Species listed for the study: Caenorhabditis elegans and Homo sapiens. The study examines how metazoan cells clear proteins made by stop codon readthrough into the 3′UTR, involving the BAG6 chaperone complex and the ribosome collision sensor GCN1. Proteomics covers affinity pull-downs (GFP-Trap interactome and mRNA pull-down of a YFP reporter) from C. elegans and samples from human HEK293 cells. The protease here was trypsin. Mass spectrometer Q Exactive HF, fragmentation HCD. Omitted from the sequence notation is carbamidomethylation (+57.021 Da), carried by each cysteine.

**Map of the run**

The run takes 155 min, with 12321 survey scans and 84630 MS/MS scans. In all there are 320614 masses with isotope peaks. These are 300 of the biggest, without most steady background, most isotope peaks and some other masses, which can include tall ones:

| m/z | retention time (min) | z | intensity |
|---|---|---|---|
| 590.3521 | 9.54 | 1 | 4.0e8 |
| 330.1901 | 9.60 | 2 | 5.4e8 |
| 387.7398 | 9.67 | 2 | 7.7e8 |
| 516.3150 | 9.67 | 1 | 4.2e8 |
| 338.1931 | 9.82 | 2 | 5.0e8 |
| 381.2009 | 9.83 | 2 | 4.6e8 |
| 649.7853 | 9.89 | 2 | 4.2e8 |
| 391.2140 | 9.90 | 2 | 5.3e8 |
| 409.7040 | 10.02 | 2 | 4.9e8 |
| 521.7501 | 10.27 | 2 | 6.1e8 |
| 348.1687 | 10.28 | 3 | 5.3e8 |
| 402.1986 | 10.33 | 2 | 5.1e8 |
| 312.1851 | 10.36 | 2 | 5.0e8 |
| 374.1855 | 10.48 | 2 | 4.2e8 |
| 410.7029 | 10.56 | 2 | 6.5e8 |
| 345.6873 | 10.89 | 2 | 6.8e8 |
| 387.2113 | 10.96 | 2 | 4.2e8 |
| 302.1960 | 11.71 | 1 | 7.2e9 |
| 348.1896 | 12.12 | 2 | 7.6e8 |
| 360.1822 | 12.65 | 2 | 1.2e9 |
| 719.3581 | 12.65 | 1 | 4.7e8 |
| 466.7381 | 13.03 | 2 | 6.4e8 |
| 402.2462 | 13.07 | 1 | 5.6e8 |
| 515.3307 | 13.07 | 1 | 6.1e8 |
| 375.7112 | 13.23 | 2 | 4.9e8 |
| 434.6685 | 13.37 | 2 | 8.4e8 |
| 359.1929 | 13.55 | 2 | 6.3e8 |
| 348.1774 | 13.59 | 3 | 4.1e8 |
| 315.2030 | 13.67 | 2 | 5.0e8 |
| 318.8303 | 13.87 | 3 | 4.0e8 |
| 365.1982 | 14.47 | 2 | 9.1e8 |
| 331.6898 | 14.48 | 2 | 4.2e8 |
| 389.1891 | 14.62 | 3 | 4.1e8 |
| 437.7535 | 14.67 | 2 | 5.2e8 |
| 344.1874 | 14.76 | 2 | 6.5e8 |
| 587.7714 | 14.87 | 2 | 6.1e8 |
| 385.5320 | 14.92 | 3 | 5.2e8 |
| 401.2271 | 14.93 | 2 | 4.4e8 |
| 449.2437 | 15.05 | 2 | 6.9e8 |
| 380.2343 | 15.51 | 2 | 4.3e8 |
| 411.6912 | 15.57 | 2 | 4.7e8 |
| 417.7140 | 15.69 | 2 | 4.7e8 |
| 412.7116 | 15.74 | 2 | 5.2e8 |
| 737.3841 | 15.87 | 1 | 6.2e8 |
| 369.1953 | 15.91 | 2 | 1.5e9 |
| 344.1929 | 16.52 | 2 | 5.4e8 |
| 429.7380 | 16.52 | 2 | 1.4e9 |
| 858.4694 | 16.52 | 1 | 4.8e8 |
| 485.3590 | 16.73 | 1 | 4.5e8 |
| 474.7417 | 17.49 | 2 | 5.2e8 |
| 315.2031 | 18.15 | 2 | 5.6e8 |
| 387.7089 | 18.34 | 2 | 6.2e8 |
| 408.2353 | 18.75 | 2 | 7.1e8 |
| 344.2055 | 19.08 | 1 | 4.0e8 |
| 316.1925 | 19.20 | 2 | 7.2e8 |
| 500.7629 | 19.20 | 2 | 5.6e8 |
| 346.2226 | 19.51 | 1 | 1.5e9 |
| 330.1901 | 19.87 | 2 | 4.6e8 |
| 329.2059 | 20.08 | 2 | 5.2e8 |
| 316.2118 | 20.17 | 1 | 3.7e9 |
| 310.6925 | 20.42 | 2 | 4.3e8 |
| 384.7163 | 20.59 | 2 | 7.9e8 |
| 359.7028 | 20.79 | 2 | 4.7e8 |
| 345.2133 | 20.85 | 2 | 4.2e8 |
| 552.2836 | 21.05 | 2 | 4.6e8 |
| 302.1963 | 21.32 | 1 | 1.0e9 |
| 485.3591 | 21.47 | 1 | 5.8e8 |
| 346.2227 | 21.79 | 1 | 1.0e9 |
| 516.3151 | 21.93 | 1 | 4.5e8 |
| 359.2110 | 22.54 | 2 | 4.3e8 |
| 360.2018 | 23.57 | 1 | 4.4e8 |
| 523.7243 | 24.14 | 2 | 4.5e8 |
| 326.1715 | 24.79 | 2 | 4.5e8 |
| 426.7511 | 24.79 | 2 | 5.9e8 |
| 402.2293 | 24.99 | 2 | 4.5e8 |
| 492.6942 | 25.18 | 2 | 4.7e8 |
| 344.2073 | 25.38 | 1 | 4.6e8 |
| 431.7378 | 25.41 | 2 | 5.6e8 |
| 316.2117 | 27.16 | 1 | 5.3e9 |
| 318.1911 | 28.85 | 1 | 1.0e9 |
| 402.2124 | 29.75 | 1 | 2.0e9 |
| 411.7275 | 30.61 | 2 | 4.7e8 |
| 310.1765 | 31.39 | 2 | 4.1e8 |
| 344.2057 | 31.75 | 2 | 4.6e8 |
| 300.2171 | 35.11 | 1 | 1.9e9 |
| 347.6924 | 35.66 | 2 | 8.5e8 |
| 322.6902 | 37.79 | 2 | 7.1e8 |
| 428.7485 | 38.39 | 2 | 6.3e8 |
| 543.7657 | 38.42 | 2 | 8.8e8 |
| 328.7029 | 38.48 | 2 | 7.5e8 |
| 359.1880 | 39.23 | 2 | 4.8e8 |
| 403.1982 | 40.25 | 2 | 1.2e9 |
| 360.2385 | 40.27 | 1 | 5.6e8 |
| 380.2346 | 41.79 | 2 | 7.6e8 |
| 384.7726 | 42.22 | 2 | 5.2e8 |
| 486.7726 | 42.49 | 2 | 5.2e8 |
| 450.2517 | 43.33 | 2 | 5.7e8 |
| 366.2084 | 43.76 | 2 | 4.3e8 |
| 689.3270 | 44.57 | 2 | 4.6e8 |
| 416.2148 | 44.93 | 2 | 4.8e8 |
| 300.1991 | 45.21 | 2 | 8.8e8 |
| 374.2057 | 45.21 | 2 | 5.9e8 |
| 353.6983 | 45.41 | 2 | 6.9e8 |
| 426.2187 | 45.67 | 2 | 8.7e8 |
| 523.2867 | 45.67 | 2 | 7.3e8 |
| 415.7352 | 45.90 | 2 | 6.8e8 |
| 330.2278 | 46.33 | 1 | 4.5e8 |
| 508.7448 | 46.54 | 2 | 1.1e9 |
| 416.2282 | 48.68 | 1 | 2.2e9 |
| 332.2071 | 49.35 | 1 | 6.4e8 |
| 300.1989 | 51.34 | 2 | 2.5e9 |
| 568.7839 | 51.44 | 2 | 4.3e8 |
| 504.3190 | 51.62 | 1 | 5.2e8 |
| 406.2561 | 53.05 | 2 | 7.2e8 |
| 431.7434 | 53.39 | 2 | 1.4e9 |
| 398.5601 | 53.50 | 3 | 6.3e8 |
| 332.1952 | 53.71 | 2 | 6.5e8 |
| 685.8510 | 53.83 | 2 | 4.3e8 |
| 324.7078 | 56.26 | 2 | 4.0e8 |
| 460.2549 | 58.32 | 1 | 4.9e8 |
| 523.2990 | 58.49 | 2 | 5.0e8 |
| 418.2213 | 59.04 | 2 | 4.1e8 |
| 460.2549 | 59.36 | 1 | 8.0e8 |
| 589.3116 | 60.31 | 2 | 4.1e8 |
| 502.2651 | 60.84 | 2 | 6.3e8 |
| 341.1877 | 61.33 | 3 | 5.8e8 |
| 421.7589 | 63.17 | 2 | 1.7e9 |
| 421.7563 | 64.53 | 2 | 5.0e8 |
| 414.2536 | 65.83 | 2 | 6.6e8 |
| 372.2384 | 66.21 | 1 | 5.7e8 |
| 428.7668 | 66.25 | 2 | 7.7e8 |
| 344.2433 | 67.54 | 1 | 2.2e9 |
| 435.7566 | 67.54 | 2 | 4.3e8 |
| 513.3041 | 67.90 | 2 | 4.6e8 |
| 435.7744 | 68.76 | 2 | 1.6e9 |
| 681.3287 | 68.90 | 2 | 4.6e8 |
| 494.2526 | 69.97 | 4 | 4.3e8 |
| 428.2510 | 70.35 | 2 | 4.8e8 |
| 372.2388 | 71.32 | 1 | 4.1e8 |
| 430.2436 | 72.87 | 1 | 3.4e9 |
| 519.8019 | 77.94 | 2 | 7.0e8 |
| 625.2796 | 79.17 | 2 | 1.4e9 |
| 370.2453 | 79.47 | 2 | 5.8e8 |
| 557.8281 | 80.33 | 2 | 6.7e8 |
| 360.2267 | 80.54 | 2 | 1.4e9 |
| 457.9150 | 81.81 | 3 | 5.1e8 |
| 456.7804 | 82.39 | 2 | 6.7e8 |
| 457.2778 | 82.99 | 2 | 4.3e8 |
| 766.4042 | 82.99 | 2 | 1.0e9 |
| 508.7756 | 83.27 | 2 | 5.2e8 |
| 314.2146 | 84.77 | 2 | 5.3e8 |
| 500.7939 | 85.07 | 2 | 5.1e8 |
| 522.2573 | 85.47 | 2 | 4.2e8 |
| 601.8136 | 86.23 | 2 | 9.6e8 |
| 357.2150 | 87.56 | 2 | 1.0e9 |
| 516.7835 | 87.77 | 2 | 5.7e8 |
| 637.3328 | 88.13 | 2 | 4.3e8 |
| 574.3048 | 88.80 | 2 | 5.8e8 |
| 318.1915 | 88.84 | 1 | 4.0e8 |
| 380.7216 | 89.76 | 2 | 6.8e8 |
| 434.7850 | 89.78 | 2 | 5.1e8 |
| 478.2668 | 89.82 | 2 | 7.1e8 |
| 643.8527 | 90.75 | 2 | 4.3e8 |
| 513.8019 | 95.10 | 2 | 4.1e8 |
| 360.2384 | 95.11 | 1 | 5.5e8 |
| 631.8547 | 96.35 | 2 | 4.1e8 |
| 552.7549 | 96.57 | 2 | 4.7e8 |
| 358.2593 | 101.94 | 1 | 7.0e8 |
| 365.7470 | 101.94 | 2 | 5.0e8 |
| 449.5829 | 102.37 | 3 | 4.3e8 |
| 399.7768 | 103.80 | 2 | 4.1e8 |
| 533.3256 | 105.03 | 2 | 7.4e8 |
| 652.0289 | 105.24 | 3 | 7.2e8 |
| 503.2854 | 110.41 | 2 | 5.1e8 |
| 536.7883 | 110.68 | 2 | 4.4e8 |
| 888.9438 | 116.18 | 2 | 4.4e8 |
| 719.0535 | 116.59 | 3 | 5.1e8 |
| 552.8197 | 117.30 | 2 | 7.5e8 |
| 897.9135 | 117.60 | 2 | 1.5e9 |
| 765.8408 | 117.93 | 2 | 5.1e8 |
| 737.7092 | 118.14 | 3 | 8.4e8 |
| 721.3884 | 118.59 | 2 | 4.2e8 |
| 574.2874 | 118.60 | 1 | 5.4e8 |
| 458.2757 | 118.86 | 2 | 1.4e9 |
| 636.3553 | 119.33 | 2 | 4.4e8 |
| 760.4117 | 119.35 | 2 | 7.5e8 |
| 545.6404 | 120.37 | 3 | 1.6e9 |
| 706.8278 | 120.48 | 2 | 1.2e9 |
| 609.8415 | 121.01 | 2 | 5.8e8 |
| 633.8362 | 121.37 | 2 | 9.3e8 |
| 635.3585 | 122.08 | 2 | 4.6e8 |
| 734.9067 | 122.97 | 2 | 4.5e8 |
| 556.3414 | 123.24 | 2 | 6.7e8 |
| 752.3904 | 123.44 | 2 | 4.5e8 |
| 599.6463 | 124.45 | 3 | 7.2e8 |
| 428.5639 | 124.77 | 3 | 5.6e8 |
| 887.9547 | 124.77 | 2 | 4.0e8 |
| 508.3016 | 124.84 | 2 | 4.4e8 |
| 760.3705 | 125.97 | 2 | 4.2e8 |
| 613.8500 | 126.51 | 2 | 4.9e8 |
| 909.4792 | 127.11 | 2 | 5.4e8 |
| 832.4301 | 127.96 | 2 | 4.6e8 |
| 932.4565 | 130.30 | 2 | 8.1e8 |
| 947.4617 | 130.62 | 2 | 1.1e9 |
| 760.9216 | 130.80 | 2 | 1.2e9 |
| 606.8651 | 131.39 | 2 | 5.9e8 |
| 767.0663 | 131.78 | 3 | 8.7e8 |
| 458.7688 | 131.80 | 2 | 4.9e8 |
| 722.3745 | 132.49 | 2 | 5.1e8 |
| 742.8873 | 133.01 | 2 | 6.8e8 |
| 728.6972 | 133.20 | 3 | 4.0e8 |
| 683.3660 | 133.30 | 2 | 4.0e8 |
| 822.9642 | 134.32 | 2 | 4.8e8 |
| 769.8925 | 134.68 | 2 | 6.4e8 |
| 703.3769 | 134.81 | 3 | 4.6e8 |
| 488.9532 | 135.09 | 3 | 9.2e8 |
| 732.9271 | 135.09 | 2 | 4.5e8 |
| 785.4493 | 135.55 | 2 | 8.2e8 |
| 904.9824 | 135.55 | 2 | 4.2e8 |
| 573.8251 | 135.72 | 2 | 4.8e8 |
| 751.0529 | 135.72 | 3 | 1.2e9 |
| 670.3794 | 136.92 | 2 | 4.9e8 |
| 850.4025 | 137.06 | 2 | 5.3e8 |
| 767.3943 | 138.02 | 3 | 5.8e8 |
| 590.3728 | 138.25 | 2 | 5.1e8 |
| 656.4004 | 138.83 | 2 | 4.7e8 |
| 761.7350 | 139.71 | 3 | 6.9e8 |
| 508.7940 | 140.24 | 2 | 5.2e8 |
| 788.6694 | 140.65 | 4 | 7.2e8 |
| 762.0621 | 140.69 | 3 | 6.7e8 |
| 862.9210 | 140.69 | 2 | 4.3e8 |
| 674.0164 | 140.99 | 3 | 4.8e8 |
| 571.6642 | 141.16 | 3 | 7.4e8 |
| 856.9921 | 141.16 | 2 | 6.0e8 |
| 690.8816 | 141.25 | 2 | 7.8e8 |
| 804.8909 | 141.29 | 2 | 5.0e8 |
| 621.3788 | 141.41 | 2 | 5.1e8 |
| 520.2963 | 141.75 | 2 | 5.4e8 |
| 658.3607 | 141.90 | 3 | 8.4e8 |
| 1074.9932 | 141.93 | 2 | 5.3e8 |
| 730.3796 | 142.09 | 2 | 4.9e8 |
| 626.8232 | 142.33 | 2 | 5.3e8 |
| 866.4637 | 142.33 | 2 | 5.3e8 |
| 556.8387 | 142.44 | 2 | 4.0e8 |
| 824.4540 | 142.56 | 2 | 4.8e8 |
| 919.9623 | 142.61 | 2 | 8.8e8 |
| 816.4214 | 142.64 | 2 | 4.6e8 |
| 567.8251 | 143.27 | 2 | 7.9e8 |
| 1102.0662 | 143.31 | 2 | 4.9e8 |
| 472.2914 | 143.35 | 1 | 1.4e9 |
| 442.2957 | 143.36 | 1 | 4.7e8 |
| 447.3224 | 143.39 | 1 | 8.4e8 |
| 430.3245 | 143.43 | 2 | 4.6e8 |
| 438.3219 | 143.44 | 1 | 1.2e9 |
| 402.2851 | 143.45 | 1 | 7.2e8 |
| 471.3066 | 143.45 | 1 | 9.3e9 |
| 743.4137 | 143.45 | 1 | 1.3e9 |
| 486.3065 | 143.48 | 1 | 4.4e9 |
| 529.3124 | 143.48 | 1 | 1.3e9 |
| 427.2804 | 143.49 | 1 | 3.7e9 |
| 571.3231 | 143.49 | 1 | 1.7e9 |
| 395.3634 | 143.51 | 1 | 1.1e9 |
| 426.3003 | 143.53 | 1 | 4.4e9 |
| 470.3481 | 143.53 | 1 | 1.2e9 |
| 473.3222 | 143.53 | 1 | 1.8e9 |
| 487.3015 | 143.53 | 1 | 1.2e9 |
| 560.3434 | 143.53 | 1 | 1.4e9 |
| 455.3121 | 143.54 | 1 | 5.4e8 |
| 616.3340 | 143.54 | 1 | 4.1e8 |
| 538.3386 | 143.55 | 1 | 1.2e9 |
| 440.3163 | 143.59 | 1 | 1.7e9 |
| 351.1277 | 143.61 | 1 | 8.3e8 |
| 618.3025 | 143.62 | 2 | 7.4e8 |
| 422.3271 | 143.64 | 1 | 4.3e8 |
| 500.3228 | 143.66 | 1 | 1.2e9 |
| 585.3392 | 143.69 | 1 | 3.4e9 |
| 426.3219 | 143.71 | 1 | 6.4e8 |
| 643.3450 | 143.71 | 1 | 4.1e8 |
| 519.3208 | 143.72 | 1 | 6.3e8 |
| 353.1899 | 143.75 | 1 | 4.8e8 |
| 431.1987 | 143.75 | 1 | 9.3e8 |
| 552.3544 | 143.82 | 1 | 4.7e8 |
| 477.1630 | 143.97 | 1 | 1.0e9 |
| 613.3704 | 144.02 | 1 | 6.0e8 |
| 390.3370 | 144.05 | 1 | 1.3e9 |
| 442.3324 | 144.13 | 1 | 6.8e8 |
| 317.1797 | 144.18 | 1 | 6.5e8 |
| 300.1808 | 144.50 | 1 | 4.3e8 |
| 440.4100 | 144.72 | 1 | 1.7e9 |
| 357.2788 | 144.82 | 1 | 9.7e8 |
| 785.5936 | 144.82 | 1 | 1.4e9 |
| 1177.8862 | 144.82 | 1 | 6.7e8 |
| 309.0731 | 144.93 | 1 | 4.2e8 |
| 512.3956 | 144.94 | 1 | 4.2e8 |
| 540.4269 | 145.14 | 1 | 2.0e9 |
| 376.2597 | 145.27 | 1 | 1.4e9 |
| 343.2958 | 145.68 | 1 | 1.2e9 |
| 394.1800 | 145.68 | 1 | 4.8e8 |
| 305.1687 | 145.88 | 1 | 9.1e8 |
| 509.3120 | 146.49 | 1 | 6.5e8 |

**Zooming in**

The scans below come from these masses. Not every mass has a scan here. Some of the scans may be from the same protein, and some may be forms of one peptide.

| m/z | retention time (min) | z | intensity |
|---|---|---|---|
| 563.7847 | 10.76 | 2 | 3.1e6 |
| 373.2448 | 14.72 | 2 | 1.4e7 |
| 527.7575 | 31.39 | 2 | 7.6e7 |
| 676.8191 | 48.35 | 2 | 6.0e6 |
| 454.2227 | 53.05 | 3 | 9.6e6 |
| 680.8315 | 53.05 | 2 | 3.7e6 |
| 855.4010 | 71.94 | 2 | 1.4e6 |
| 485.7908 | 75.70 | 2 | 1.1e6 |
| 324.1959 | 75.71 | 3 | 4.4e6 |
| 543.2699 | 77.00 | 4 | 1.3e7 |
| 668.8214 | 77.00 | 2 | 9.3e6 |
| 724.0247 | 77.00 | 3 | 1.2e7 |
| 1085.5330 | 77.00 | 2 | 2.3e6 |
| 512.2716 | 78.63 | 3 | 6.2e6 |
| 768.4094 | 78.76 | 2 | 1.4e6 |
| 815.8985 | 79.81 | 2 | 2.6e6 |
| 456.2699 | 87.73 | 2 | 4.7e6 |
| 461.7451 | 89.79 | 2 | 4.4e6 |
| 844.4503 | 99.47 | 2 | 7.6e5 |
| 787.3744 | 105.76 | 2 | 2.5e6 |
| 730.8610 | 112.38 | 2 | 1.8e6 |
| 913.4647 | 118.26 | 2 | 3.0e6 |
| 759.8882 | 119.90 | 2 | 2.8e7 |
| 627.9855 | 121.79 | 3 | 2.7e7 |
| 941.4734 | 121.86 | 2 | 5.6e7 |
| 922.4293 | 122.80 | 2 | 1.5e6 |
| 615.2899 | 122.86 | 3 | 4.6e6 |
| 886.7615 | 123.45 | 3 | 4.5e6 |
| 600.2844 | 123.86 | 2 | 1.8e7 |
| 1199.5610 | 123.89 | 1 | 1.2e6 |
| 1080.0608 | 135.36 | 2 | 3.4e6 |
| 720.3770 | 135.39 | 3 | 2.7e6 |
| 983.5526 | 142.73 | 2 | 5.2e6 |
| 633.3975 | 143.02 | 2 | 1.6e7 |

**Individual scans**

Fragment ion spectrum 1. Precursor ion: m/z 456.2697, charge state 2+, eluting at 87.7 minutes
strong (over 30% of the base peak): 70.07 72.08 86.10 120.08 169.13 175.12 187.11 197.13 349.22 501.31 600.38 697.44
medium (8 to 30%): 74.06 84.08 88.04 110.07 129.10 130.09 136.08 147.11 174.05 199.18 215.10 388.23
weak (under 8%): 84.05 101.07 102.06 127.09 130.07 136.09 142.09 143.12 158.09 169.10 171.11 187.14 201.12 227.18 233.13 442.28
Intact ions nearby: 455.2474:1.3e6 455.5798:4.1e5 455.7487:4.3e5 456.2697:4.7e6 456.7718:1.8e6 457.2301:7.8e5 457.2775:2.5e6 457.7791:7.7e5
Assignment: DVPVLNVR (99%)
Labelled peaks: 70.07 -> immonium P | 72.08 -> immonium V | 86.10 -> immonium L/I | 88.04 -> a1 | 158.09 -> y1-NH3 | 169.13 -> internal VP-CO | 175.12 -> y1 | 187.11 -> a2 | 197.13 -> internal VP | 215.10 -> b2 | 349.22 -> y6^2+ | 388.23 -> y3 | 501.31 -> y4 | 600.38 -> y5 | 697.44 -> y6

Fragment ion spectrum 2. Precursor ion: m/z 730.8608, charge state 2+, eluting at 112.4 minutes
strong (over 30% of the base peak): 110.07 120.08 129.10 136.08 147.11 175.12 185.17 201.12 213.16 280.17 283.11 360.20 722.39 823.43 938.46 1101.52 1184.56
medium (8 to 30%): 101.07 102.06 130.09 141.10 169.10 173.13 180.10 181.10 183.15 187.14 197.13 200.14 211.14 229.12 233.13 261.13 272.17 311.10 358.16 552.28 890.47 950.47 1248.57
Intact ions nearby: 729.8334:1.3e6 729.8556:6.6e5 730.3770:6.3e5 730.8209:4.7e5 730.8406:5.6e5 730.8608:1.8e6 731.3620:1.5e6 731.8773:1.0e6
Assignment: VIM(ox)YDTGLFTER (99%)
Labelled peaks: 102.06 -> immonium E | 120.08 -> immonium F | 136.08 -> immonium Y | 175.12 -> y1 | 185.17 -> a2 | 213.16 -> b2 | 261.13 -> internal IM(ox) | 283.11 -> internal M(ox)Y-CO | 311.10 -> internal M(ox)Y | 360.20 -> b3 | 552.28 -> y4 | 722.39 -> y6 | 823.43 -> y7 | 938.46 -> y8 | 1101.52 -> y9 | 1184.56 -> y10-CH4SO | 1248.57 -> y10

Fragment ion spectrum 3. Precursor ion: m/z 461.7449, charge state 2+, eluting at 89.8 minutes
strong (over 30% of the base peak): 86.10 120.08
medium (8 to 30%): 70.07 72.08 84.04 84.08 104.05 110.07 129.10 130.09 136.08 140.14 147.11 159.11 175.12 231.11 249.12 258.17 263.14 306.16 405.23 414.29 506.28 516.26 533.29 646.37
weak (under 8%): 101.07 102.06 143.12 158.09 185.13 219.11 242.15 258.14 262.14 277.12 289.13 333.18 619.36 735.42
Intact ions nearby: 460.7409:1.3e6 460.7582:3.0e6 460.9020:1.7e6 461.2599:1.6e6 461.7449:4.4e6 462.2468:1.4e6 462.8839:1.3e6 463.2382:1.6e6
Assignment: EFLQVMR (98%)
Labelled peaks: 72.08 -> immonium V | 84.04 -> immonium E-H2O | 86.10 -> immonium L/I | 101.07 -> immonium Q | 102.06 -> a1 | 104.05 -> immonium M | 120.08 -> immonium F | 158.09 -> y1-NH3 | 175.12 -> y1 | 242.15 -> internal LQ | 249.12 -> a2 | 277.12 -> b2 | 289.13 -> y2-NH3 | 306.16 -> y2 | 405.23 -> y3 | 516.26 -> y4-NH3 | 533.29 -> y4 | 646.37 -> y5

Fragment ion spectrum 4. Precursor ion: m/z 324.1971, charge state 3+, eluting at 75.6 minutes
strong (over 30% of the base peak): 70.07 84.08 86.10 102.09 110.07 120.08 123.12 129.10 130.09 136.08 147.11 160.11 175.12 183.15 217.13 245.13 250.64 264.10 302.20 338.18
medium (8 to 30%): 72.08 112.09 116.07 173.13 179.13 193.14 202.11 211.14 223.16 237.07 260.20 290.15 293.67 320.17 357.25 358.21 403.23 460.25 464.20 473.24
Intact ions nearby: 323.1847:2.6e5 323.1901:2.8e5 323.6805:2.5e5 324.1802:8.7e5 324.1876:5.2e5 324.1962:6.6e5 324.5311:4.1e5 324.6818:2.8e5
Assignment: SLHLYPIK (98%)
Labelled peaks: 70.07 -> immonium P | 84.08 -> immonium K-NH3 | 86.10 -> immonium L/I | 110.07 -> immonium H | 129.10 -> y1-H2O | 130.09 -> y1-NH3 | 136.08 -> immonium Y | 147.11 -> y1 | 173.13 -> a2 | 179.13 -> y3^2+ | 217.13 -> b4-H2O^2+ | 260.20 -> y2 | 320.17 -> b3-H2O | 338.18 -> b3 | 357.25 -> y3

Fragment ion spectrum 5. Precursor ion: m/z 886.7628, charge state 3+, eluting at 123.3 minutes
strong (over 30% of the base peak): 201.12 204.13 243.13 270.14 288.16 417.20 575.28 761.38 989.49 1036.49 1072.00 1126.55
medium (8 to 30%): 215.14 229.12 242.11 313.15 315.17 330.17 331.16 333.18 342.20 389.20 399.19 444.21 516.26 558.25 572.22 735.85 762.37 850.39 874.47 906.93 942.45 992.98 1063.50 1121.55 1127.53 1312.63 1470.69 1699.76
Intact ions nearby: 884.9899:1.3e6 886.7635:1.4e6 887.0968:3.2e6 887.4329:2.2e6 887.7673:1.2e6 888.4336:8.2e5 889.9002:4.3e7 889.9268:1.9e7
Assignment: SSLEVASTALNDGTWHDISVNQEGK (99%)
Labelled peaks: 201.12 -> internal SL | 204.13 -> y2 | 215.14 -> internal LE-CO | 229.12 -> internal EV | 243.13 -> internal LE | 270.14 -> b3-H2O | 288.16 -> b3 | 315.17 -> y3-H2O | 330.17 -> internal SLE | 331.16 -> internal ASTA | 333.18 -> y3 | 342.20 -> internal LEV | 389.20 -> a4 | 399.19 -> b4-H2O | 417.20 -> b4 | 444.21 -> y4-NH3 | 516.26 -> b5 | 558.25 -> y5-NH3 | 575.28 -> y5 | 735.85 -> y13^2+ | 761.38 -> y7 | 850.39 -> y15^2+ | 874.47 -> y8 | 906.93 -> y16^2+ | 942.45 -> y17^2+ | 989.49 -> y9 | 992.98 -> b19^2+ | 1036.49 -> y19^2+ | 1063.50 -> y20-NH3^2+ | 1072.00 -> y20^2+ | 1121.55 -> y21^2+ | 1126.55 -> y10 | 1312.63 -> y11 | 1470.69 -> y13 | 1699.76 -> y15

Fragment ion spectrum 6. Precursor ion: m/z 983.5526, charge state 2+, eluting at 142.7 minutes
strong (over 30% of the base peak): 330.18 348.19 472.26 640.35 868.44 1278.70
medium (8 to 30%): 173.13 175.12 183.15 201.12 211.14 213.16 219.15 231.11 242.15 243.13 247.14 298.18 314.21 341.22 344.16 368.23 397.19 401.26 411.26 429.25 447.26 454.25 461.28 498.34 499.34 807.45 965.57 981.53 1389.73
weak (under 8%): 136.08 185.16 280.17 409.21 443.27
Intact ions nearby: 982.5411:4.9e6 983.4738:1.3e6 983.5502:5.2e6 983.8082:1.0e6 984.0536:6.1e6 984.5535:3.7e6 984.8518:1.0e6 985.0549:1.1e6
Assignment: VFTVLQPTVIPMPAPPMK (90%)
Labelled peaks: 173.13 -> internal TV-CO | 183.15 -> internal IP-CO | 185.16 -> internal VL-CO | 201.12 -> internal TV | 211.14 -> internal IP | 213.16 -> internal VL | 219.15 -> a2 | 242.15 -> internal LQ | 247.14 -> b2 | 280.17 -> internal PTV-H2O | 298.18 -> internal PTV | 314.21 -> internal TVL | 330.18 -> b3-H2O | 341.22 -> internal VLQ | 348.19 -> b3 | 397.19 -> internal PMPA | 411.26 -> internal PTVI | 429.25 -> b4-H2O | 447.26 -> b4 | 454.25 -> y4-H2O | 461.28 -> internal FTVL | 472.26 -> y4 | 640.35 -> y6 | 868.44 -> y8 | 981.53 -> y9 | 1278.70 -> y12 | 1389.73 -> y13-NH3

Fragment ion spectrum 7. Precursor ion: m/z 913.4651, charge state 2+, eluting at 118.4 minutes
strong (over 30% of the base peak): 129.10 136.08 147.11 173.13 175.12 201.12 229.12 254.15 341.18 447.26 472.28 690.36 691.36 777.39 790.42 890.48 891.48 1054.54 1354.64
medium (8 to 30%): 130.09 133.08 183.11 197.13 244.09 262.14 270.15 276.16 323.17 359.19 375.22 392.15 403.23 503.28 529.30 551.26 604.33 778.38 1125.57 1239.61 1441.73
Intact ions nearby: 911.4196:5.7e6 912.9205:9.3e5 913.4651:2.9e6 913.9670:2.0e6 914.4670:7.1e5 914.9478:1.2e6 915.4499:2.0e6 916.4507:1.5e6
Assignment: ASLSIDNAYTVSTQLDK (99%)
Labelled peaks: 129.10 -> y1-H2O | 130.09 -> y1-NH3 | 136.08 -> immonium Y | 147.11 -> y1 | 173.13 -> internal SL-CO | 183.11 -> internal SL-H2O | 201.12 -> internal SL | 229.12 -> internal ID | 254.15 -> b3-H2O | 262.14 -> y2 | 341.18 -> b4-H2O | 359.19 -> b4 | 375.22 -> y3 | 472.28 -> b5 | 503.28 -> y4 | 604.33 -> y5 | 691.36 -> y6 | 790.42 -> y7 | 891.48 -> y8 | 1054.54 -> y9 | 1125.57 -> y10 | 1239.61 -> y11 | 1354.64 -> y12

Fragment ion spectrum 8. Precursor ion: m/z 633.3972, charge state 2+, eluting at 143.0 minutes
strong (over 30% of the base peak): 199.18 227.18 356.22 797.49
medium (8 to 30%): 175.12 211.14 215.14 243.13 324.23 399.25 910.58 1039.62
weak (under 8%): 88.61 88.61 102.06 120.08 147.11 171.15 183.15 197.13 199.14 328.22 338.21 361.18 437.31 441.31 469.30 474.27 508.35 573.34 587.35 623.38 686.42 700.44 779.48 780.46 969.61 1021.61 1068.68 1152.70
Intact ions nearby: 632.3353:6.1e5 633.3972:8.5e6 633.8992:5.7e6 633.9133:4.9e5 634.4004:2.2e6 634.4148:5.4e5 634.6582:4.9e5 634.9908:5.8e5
Assignment: ILEIPLILADR (99%)
Labelled peaks: 102.06 -> immonium E | 175.12 -> y1 | 183.15 -> internal IP-CO | 199.18 -> a2 | 211.14 -> internal IP | 215.14 -> internal LE-CO | 227.18 -> b2 | 243.13 -> internal LE | 324.23 -> internal IPL | 328.22 -> a3 | 338.21 -> b3-H2O | 356.22 -> b3 | 361.18 -> y3 | 399.25 -> y7^2+ | 437.31 -> internal IPLI | 441.31 -> a4 | 469.30 -> b4 | 474.27 -> y4 | 508.35 -> internal PLILA | 587.35 -> y5 | 623.38 -> internal PLILAD | 700.44 -> y6 | 779.48 -> y7-H2O | 780.46 -> y7-NH3 | 797.49 -> y7 | 910.58 -> y8 | 1021.61 -> y9-H2O | 1039.62 -> y9 | 1152.70 -> y10

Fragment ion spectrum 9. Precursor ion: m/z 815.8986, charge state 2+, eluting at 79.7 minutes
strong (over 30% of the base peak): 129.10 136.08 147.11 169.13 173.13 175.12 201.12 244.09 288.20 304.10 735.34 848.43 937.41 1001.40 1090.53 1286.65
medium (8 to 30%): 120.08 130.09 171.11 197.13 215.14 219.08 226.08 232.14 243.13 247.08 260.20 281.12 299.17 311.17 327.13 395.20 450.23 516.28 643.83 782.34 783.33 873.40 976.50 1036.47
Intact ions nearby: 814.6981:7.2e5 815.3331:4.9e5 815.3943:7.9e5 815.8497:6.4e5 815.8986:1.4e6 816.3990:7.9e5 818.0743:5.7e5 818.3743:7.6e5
Assignment: ENTPVNQLGTCEIR (99%)
Labelled peaks: 175.12 -> y1 | 226.08 -> b2-H2O | 244.09 -> b2 | 288.20 -> y2 | 299.17 -> internal QLG | 311.17 -> internal PVN | 327.13 -> b3-H2O | 643.83 -> y11^2+ | 735.34 -> y6 | 848.43 -> y7 | 976.50 -> y8 | 1090.53 -> y9 | 1286.65 -> y11

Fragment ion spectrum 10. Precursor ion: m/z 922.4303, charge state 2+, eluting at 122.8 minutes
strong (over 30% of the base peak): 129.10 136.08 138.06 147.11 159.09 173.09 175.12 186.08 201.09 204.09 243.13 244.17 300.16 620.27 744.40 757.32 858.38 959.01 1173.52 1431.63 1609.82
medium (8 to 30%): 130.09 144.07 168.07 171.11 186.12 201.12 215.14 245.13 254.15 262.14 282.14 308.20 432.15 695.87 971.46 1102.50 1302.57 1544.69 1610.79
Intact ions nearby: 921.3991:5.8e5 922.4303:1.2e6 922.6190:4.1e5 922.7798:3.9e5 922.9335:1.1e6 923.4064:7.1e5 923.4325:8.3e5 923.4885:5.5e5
Assignment: EAVIEEAMLTHGWDDK (99%)
Labelled peaks: 129.10 -> y1-H2O | 130.09 -> y1-NH3 | 147.11 -> y1 | 159.09 -> immonium W | 171.11 -> internal AV | 173.09 -> a2 | 201.09 -> b2 | 215.14 -> internal LT | 243.13 -> internal IE | 262.14 -> y2 | 282.14 -> b3-H2O | 300.16 -> b3 | 620.27 -> y5 | 757.32 -> y6 | 858.38 -> y7 | 971.46 -> y8 | 1102.50 -> y9 | 1173.52 -> y10 | 1302.57 -> y11 | 1431.63 -> y12 | 1544.69 -> y13

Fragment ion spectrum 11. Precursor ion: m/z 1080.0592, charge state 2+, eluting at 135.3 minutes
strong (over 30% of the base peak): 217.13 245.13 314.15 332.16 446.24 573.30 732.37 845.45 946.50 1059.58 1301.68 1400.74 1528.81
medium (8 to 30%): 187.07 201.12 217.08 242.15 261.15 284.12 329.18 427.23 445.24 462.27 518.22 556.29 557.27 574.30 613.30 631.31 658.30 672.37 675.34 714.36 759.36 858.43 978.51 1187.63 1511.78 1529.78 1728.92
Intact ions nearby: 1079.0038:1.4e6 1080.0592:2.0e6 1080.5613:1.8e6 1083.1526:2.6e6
Assignment: GEPFSLQVNQITLGTQGQNK (99%)
Labelled peaks: 187.07 -> b2 | 201.12 -> internal SL | 217.13 -> internal PF-CO | 242.15 -> internal LQ | 245.13 -> internal PF | 261.15 -> y2 | 284.12 -> b3 | 314.15 -> internal PFS-H2O | 329.18 -> internal SLQ | 332.16 -> internal PFS | 445.24 -> internal PFSL | 446.24 -> y4 | 518.22 -> b5 | 557.27 -> y5-NH3 | 573.30 -> internal PFSLQ | 574.30 -> y5 | 613.30 -> b6-H2O | 631.31 -> b6 | 672.37 -> internal PFSLQV | 675.34 -> y6 | 714.36 -> y7-H2O | 732.37 -> y7 | 759.36 -> b7 | 845.45 -> y8 | 858.43 -> b8 | 946.50 -> y9 | 978.51 -> y18-NH3^2+ | 1059.58 -> y10 | 1187.63 -> y11 | 1301.68 -> y12 | 1400.74 -> y13 | 1511.78 -> y14-NH3 | 1528.81 -> y14 | 1728.92 -> y16

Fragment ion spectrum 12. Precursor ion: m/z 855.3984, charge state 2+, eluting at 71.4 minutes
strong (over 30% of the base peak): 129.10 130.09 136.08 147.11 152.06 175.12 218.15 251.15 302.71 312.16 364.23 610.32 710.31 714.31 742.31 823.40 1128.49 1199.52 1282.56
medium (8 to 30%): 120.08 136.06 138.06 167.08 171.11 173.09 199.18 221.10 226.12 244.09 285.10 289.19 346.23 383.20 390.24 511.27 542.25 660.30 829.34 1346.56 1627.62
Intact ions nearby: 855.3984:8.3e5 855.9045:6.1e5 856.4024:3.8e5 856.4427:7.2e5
Assignment: unknown

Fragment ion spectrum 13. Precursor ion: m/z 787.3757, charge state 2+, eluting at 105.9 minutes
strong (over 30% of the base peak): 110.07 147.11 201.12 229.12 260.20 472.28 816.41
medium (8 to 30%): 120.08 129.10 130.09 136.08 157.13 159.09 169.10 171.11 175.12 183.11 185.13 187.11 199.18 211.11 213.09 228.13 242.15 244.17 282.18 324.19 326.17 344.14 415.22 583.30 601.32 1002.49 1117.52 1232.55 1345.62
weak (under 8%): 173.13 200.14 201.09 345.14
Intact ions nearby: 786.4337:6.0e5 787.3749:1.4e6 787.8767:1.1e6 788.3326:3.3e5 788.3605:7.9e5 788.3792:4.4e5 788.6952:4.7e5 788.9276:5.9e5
Assignment: EVLDDWSQEPDIK (99%)
Labelled peaks: 129.10 -> y1-H2O | 130.09 -> y1-NH3 | 147.11 -> y1 | 159.09 -> immonium W | 201.12 -> a2 | 211.11 -> b2-H2O | 213.09 -> internal PD | 229.12 -> b2 | 260.20 -> y2 | 324.19 -> b3-H2O | 326.17 -> internal PDI | 344.14 -> internal LDD | 345.14 -> internal SQE | 472.28 -> y4 | 583.30 -> y5-H2O | 601.32 -> y5 | 816.41 -> y7 | 1002.49 -> y8 | 1117.52 -> y9 | 1232.55 -> y10 | 1345.62 -> y11

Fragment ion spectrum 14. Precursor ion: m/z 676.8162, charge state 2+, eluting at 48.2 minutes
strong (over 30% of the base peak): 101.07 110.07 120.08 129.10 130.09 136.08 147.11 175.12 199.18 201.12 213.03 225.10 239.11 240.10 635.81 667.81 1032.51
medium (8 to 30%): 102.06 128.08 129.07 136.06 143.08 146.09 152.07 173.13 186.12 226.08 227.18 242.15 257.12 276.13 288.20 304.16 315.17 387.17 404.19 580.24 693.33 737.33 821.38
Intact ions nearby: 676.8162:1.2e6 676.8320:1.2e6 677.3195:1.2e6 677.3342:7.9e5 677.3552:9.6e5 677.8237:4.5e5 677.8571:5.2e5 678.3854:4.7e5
Assignment: QQFQQIM(ox)EER (99%)
Labelled peaks: 101.07 -> a1 | 102.06 -> immonium E | 120.08 -> immonium F | 175.12 -> y1 | 239.11 -> b2-H2O | 240.10 -> b2-NH3 | 257.12 -> b2 | 304.16 -> y2 | 387.17 -> b3-NH3 | 404.19 -> b3 | 580.24 -> y4 | 667.81 -> precursor-H2O^2+ | 693.33 -> y5 | 821.38 -> y6 | 1032.51 -> y8-CH4SO

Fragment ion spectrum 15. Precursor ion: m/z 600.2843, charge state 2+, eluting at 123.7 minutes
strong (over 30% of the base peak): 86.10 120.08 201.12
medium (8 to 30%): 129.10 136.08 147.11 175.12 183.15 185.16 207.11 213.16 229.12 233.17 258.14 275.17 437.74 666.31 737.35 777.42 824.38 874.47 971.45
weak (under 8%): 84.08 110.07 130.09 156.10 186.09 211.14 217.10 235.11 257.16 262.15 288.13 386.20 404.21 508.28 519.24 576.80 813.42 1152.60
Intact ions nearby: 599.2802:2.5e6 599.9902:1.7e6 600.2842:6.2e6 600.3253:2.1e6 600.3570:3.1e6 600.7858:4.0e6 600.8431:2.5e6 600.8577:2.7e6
Assignment: DIFSAFDEQK (99%)
Labelled peaks: 84.08 -> immonium K-NH3 | 86.10 -> immonium L/I | 120.08 -> immonium F | 129.10 -> y1-H2O | 130.09 -> y1-NH3 | 147.11 -> y1 | 201.12 -> a2 | 207.11 -> internal FS-CO | 217.10 -> internal FS-H2O | 229.12 -> b2 | 235.11 -> internal FS | 257.16 -> y2-H2O | 258.14 -> y2-NH3 | 275.17 -> y2 | 386.20 -> y3-H2O | 404.21 -> y3 | 519.24 -> y4 | 666.31 -> y5 | 737.35 -> y6 | 824.38 -> y7 | 971.45 -> y8

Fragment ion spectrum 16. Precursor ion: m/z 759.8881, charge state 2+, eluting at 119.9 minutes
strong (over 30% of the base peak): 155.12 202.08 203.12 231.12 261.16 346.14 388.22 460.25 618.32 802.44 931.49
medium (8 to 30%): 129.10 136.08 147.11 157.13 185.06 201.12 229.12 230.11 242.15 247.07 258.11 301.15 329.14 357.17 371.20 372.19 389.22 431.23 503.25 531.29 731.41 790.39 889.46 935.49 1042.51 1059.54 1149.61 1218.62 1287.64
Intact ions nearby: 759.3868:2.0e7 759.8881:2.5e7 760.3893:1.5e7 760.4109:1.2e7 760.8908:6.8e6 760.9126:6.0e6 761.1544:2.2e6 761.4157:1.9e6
Assignment: SNVTDLVSSIDPSGK (99%)
Labelled peaks: 129.10 -> y1-H2O | 147.11 -> y1 | 185.06 -> b2-NH3 | 202.08 -> b2 | 301.15 -> b3 | 388.22 -> y4 | 503.25 -> y5 | 790.39 -> y8 | 889.46 -> y9 | 1218.62 -> y12
Probably mixed in: VMDLQEALSAAQNK, charge 2, m/z 759.39; its peaks: 231.12 -> b2 | 261.16 -> y2 | 346.14 -> b3 | 389.22 -> y3 | 460.25 -> y4 | 531.29 -> y5 | 618.32 -> y6 | 802.44 -> y8 | 931.49 -> y9 | 1059.54 -> y10

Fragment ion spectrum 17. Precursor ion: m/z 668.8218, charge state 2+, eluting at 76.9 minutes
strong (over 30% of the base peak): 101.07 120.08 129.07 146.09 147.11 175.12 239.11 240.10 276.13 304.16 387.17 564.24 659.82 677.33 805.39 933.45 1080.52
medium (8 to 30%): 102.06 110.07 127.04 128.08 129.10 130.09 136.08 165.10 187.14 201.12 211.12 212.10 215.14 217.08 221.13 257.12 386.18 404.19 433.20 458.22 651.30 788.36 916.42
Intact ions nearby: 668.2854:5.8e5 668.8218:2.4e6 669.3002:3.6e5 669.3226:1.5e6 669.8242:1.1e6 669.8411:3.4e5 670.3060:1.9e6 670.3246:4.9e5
Relative to scan 14, this peptide measures about 15.99 Da lighter. The peaks in common include scan 14's b2, b3, y1 and y2. Moved by the same mass: scan 14's y4 to 564.24, y5 to 677.33, y6 to 805.39.
Assignment: QQFQQIMEER (99%)
Labelled peaks: 101.07 -> a1 | 102.06 -> immonium E | 120.08 -> immonium F | 175.12 -> y1 | 239.11 -> b2-H2O | 240.10 -> b2-NH3 | 257.12 -> b2 | 276.13 -> internal QF | 304.16 -> y2 | 386.18 -> b3-H2O | 387.17 -> b3-NH3 | 404.19 -> b3 | 433.20 -> y3 | 458.22 -> y7-H2O^2+ | 564.24 -> y4 | 659.82 -> precursor-H2O^2+ | 677.33 -> y5 | 788.36 -> y6-NH3 | 805.39 -> y6 | 916.42 -> y7-NH3 | 933.45 -> y7 | 1080.52 -> y8

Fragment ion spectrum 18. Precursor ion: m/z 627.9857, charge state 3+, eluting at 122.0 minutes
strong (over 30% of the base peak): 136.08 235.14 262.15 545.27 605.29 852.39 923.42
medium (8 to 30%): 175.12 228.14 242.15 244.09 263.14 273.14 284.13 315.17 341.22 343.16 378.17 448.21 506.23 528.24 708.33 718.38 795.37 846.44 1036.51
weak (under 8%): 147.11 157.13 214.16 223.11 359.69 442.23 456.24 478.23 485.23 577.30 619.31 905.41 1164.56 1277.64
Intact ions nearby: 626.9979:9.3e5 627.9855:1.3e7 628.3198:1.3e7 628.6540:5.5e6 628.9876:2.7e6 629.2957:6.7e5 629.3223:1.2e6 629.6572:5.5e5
Assignment: VYDAGVIQLAGSYPGESR (99%)
Labelled peaks: 136.08 -> immonium Y | 175.12 -> y1 | 214.16 -> internal IQ-CO | 228.14 -> internal AGV | 235.14 -> a2 | 242.15 -> internal IQ | 244.09 -> internal DAG | 262.15 -> y2 | 263.14 -> b2 | 273.14 -> y5^2+ | 284.13 -> internal PGE | 341.22 -> internal VIQ | 343.16 -> internal DAGV | 378.17 -> b3 | 448.21 -> y4 | 478.23 -> a5 | 506.23 -> b5 | 528.24 -> y5-NH3 | 545.27 -> y5 | 577.30 -> a6 | 605.29 -> b6 | 708.33 -> y6 | 718.38 -> b7 | 795.37 -> y7 | 846.44 -> b8 | 852.39 -> y8 | 905.41 -> y9-H2O | 923.42 -> y9 | 1036.51 -> y10 | 1164.56 -> y11 | 1277.64 -> y12

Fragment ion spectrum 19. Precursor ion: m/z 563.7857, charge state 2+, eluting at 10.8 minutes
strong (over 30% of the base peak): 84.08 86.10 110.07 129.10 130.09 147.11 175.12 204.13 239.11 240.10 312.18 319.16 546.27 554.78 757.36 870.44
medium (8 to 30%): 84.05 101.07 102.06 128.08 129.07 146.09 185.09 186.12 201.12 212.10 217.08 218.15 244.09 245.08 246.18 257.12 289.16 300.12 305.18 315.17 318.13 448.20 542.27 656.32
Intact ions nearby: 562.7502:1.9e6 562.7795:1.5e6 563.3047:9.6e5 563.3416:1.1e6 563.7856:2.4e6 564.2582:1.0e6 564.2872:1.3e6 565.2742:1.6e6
Assignment: QQITNTEHR (99%)
Labelled peaks: 84.05 -> immonium E-H2O | 86.10 -> immonium L/I | 101.07 -> a1 | 102.06 -> immonium E | 110.07 -> immonium H | 175.12 -> y1 | 239.11 -> b2-H2O | 240.10 -> b2-NH3 | 257.12 -> b2 | 312.18 -> y2 | 542.27 -> y4 | 554.78 -> precursor-H2O^2+ | 656.32 -> y5 | 757.36 -> y6 | 870.44 -> y7

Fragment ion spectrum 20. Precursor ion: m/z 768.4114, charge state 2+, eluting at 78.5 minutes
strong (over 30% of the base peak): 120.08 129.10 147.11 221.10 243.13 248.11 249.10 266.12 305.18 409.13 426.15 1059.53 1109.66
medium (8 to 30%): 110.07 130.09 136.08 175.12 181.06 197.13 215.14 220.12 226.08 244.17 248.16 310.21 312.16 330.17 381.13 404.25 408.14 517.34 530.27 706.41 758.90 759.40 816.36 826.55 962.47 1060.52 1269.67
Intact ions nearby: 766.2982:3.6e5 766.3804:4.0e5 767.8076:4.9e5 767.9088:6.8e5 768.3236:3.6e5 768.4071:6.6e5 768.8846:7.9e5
Assignment: QHCPDAPVILVGTK picked at isotope +1 (99%)
Labelled peaks: 110.07 -> immonium H | 129.10 -> y1-H2O | 130.09 -> y1-NH3 | 147.11 -> y1 | 197.13 -> internal PV | 248.11 -> b2-H2O | 248.16 -> y2 | 249.10 -> b2-NH3 | 266.12 -> b2 | 305.18 -> y3 | 310.21 -> internal PVI | 404.25 -> y4 | 408.14 -> b3-H2O | 409.13 -> b3-NH3 | 426.15 -> b3 | 517.34 -> y5 | 758.90 -> precursor-H2O^2+ | 759.40 -> precursor-NH3^2+ | 826.55 -> y8 | 1109.66 -> y11 | 1269.67 -> y12

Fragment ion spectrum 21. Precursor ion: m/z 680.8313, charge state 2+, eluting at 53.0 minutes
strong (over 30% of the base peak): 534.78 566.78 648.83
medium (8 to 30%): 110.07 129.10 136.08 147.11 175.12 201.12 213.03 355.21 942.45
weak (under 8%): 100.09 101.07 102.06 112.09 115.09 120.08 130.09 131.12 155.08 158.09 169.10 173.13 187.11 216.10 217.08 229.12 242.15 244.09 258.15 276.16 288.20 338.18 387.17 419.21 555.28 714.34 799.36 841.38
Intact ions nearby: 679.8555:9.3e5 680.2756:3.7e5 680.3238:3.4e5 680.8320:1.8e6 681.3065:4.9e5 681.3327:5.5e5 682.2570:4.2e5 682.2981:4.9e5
Assignment: LDLRDEAEPM(ox)R (90%)
Labelled peaks: 102.06 -> immonium E | 112.09 -> immonium R-NH3 | 158.09 -> y1-NH3 | 175.12 -> y1 | 201.12 -> a2 | 229.12 -> b2 | 355.21 -> y3-CH4SO | 419.21 -> y3 | 534.78 -> y9-CH4SO^2+ | 566.78 -> y9^2+ | 648.83 -> precursor-CH4SO^2+ | 799.36 -> y7-CH4SO | 942.45 -> b8

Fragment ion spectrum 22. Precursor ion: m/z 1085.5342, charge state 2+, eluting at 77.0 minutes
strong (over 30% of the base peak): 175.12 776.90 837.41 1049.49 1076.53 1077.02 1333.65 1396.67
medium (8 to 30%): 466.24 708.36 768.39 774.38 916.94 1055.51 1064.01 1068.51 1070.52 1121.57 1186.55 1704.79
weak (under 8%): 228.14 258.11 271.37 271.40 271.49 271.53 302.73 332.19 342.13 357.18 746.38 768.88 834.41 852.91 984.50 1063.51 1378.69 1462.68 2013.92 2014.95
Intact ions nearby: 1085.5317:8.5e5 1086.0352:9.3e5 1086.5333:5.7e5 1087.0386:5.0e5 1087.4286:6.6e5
Assignment: SSTNLDRPLHPDEIEQYR (99%)
Labelled peaks: 175.12 -> y1 | 228.14 -> internal NL | 258.11 -> b3-H2O | 342.13 -> internal PDE | 466.24 -> y3 | 708.36 -> y5 | 746.38 -> a7 | 768.39 -> y12-NH3^2+ | 774.38 -> b7 | 776.90 -> y12^2+ | 834.41 -> y13^2+ | 837.41 -> y6 | 852.91 -> b15^2+ | 916.94 -> b16^2+ | 984.50 -> b9 | 1049.49 -> y8 | 1076.53 -> precursor-H2O^2+ | 1077.02 -> precursor-NH3^2+ | 1121.57 -> b10 | 1186.55 -> y9 | 1333.65 -> b12 | 1378.69 -> y11-H2O | 1396.67 -> y11 | 1462.68 -> b13

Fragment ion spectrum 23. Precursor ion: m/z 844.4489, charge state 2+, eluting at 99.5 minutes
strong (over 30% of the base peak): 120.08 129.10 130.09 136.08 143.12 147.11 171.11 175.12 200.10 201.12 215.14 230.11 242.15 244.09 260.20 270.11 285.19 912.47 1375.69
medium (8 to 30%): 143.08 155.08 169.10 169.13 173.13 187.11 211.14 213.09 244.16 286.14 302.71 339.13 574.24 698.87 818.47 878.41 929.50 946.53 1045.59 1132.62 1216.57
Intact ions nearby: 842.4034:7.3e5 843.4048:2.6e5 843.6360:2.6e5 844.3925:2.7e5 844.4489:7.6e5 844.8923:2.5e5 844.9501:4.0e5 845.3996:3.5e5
Assignment: AAGIDQSVQSGEATILK (99%)
Labelled peaks: 129.10 -> y1-H2O | 130.09 -> y1-NH3 | 143.08 -> b2 | 147.11 -> y1 | 200.10 -> b3 | 242.15 -> internal AGI | 260.20 -> y2 | 286.14 -> internal GID | 818.47 -> y8 | 929.50 -> y9-NH3 | 946.53 -> y9 | 1045.59 -> y10 | 1132.62 -> y11 | 1375.69 -> y13

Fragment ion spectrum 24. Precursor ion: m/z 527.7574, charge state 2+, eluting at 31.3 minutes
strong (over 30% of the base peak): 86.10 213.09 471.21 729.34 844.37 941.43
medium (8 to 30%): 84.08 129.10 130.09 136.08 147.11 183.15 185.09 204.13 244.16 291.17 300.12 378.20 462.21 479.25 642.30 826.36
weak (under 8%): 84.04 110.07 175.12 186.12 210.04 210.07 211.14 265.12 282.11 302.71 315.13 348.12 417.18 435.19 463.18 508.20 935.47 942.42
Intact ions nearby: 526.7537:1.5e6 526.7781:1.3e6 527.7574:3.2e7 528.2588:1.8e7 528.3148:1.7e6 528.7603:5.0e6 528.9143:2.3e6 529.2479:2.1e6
Assignment: IPDSYTSSGK (99%)
Labelled peaks: 84.08 -> immonium K-NH3 | 86.10 -> immonium L/I | 129.10 -> y1-H2O | 130.09 -> y1-NH3 | 136.08 -> immonium Y | 147.11 -> y1 | 183.15 -> a2 | 185.09 -> internal PD-CO | 186.12 -> y2-H2O | 204.13 -> y2 | 211.14 -> b2 | 213.09 -> internal PD | 265.12 -> internal YT | 282.11 -> internal PDS-H2O | 291.17 -> y3 | 300.12 -> internal PDS | 378.20 -> y4 | 462.21 -> y9-H2O^2+ | 463.18 -> internal PDSY | 471.21 -> y9^2+ | 479.25 -> y5 | 642.30 -> y6 | 729.34 -> y7 | 826.36 -> y8-H2O | 844.37 -> y8 | 941.43 -> y9

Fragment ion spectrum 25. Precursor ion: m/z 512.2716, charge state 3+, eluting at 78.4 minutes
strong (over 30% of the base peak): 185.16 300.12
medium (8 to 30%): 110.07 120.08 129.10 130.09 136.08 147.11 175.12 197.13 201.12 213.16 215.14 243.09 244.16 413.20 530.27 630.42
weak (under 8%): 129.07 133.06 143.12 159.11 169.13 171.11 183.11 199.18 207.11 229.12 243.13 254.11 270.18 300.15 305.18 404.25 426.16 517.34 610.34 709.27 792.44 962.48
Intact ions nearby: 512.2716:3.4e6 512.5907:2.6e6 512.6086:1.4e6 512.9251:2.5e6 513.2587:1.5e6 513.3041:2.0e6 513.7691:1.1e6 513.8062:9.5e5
Assignment: QHCPDAPVILVGTK (90%)
Labelled peaks: 110.07 -> immonium H | 129.10 -> y1-H2O | 130.09 -> y1-NH3 | 147.11 -> y1 | 305.18 -> y3 | 404.25 -> y4 | 426.16 -> b3 | 517.34 -> y5 | 630.42 -> y6 | 709.27 -> b6

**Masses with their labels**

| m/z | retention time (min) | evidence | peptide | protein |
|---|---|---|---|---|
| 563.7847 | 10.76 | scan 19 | QQITNTEHR | eat-3 |
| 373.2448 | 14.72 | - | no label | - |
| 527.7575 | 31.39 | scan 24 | IPDSYTSSGK | ttr-6 |
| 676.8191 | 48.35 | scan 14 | QQFQQIM(ox)EER | C51G7.4 |
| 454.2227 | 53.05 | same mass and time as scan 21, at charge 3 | LDLRDEAEPM(ox)R | mig-2 |
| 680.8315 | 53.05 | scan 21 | LDLRDEAEPM(ox)R | mig-2 |
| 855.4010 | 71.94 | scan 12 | no label | - |
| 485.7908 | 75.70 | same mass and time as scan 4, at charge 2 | SLHLYPIK | MOSC domain-containing protein (U4PC34) |
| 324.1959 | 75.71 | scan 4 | SLHLYPIK | MOSC domain-containing protein (U4PC34) |
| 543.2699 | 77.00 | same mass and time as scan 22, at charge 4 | SSTNLDRPLHPDEIEQYR | C51G7.4 |
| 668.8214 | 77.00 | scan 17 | QQFQQIMEER | C51G7.4 |
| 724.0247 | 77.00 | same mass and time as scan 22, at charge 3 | SSTNLDRPLHPDEIEQYR | C51G7.4 |
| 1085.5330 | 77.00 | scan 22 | SSTNLDRPLHPDEIEQYR | C51G7.4 |
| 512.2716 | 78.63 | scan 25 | QHCPDAPVILVGTK | mig-2 |
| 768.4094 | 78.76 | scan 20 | QHCPDAPVILVGTK picked at isotope +1 | mig-2 |
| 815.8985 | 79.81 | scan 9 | ENTPVNQLGTCEIR | hmr-1 |
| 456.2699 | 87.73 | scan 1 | DVPVLNVR | hmr-1 |
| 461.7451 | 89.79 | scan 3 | EFLQVMR | vha-7 |
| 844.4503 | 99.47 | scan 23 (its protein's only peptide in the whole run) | AAGIDQSVQSGEATILK | moa-1 (rests on one peptide) |
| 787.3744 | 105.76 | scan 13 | EVLDDWSQEPDIK | eat-3 |
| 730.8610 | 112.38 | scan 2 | VIM(ox)YDTGLFTER | MOSC domain-containing protein (U4PC34) |
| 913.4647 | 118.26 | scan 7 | ASLSIDNAYTVSTQLDK | hmr-1 |
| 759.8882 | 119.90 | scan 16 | SNVTDLVSSIDPSGK | eat-3 |
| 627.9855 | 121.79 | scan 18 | VYDAGVIQLAGSYPGESR | ttr-6 |
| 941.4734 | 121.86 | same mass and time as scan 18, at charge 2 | VYDAGVIQLAGSYPGESR | ttr-6 |
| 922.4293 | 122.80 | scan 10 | EAVIEEAMLTHGWDDK | eat-3 |
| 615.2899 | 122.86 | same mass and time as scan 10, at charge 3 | EAVIEEAMLTHGWDDK | eat-3 |
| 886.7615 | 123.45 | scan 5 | SSLEVASTALNDGTWHDISVNQEGK | hmr-1 |
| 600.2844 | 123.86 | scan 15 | DIFSAFDEQK | C51G7.4 |
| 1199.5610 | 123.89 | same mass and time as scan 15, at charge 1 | DIFSAFDEQK | C51G7.4 |
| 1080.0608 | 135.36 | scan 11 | GEPFSLQVNQITLGTQGQNK | hmr-1 |
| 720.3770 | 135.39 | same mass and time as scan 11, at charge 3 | GEPFSLQVNQITLGTQGQNK | hmr-1 |
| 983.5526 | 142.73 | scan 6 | VFTVLQPTVIPMPAPPMK | C51G7.4 |
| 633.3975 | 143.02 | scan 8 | ILEIPLILADR | hmr-1 |

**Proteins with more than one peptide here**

- Scans 1, 5, 7, 8, 9 and 11: 6 peptides of Cadherin-related hmr-1 (hmr-1, Q967F4). These scans cover residues 1883-1896, 1956-1966, 2151-2158, 2363-2387 and 2637-2673 of its 2920 residues.
- Scans 2 and 4: 2 peptides of MOSC domain-containing protein (CELE_F56A11.5, U4PC34). These scans cover residues 50-57 and 172-183 of its 342 residues.
- Scans 6, 14, 15, 17 and 22: 4 peptides of Uncharacterized protein C51G7.4 (C51G7.4, Q9N5W1). These scans cover residues 54-71, 181-198, 204-213 and 465-474 of its 579 residues.
- Scans 10, 13, 16 and 19: 4 peptides of Dynamin-like GTPase OPA1, mitochondrial (eat-3, Q18965). These scans cover residues 445-459, 703-718, 899-907 and 915-927 of its 964 residues.
- Scans 18 and 24: 2 peptides of Transthyretin-like family protein (ttr-6, O17345). These scans cover residues 106-115 and 120-137 of its 141 residues.
- Scans 20, 21 and 25: 2 peptides of Rac-like GTPase (mig-2, G5EBV3). These scans cover residues 107-131 of its 195 residues.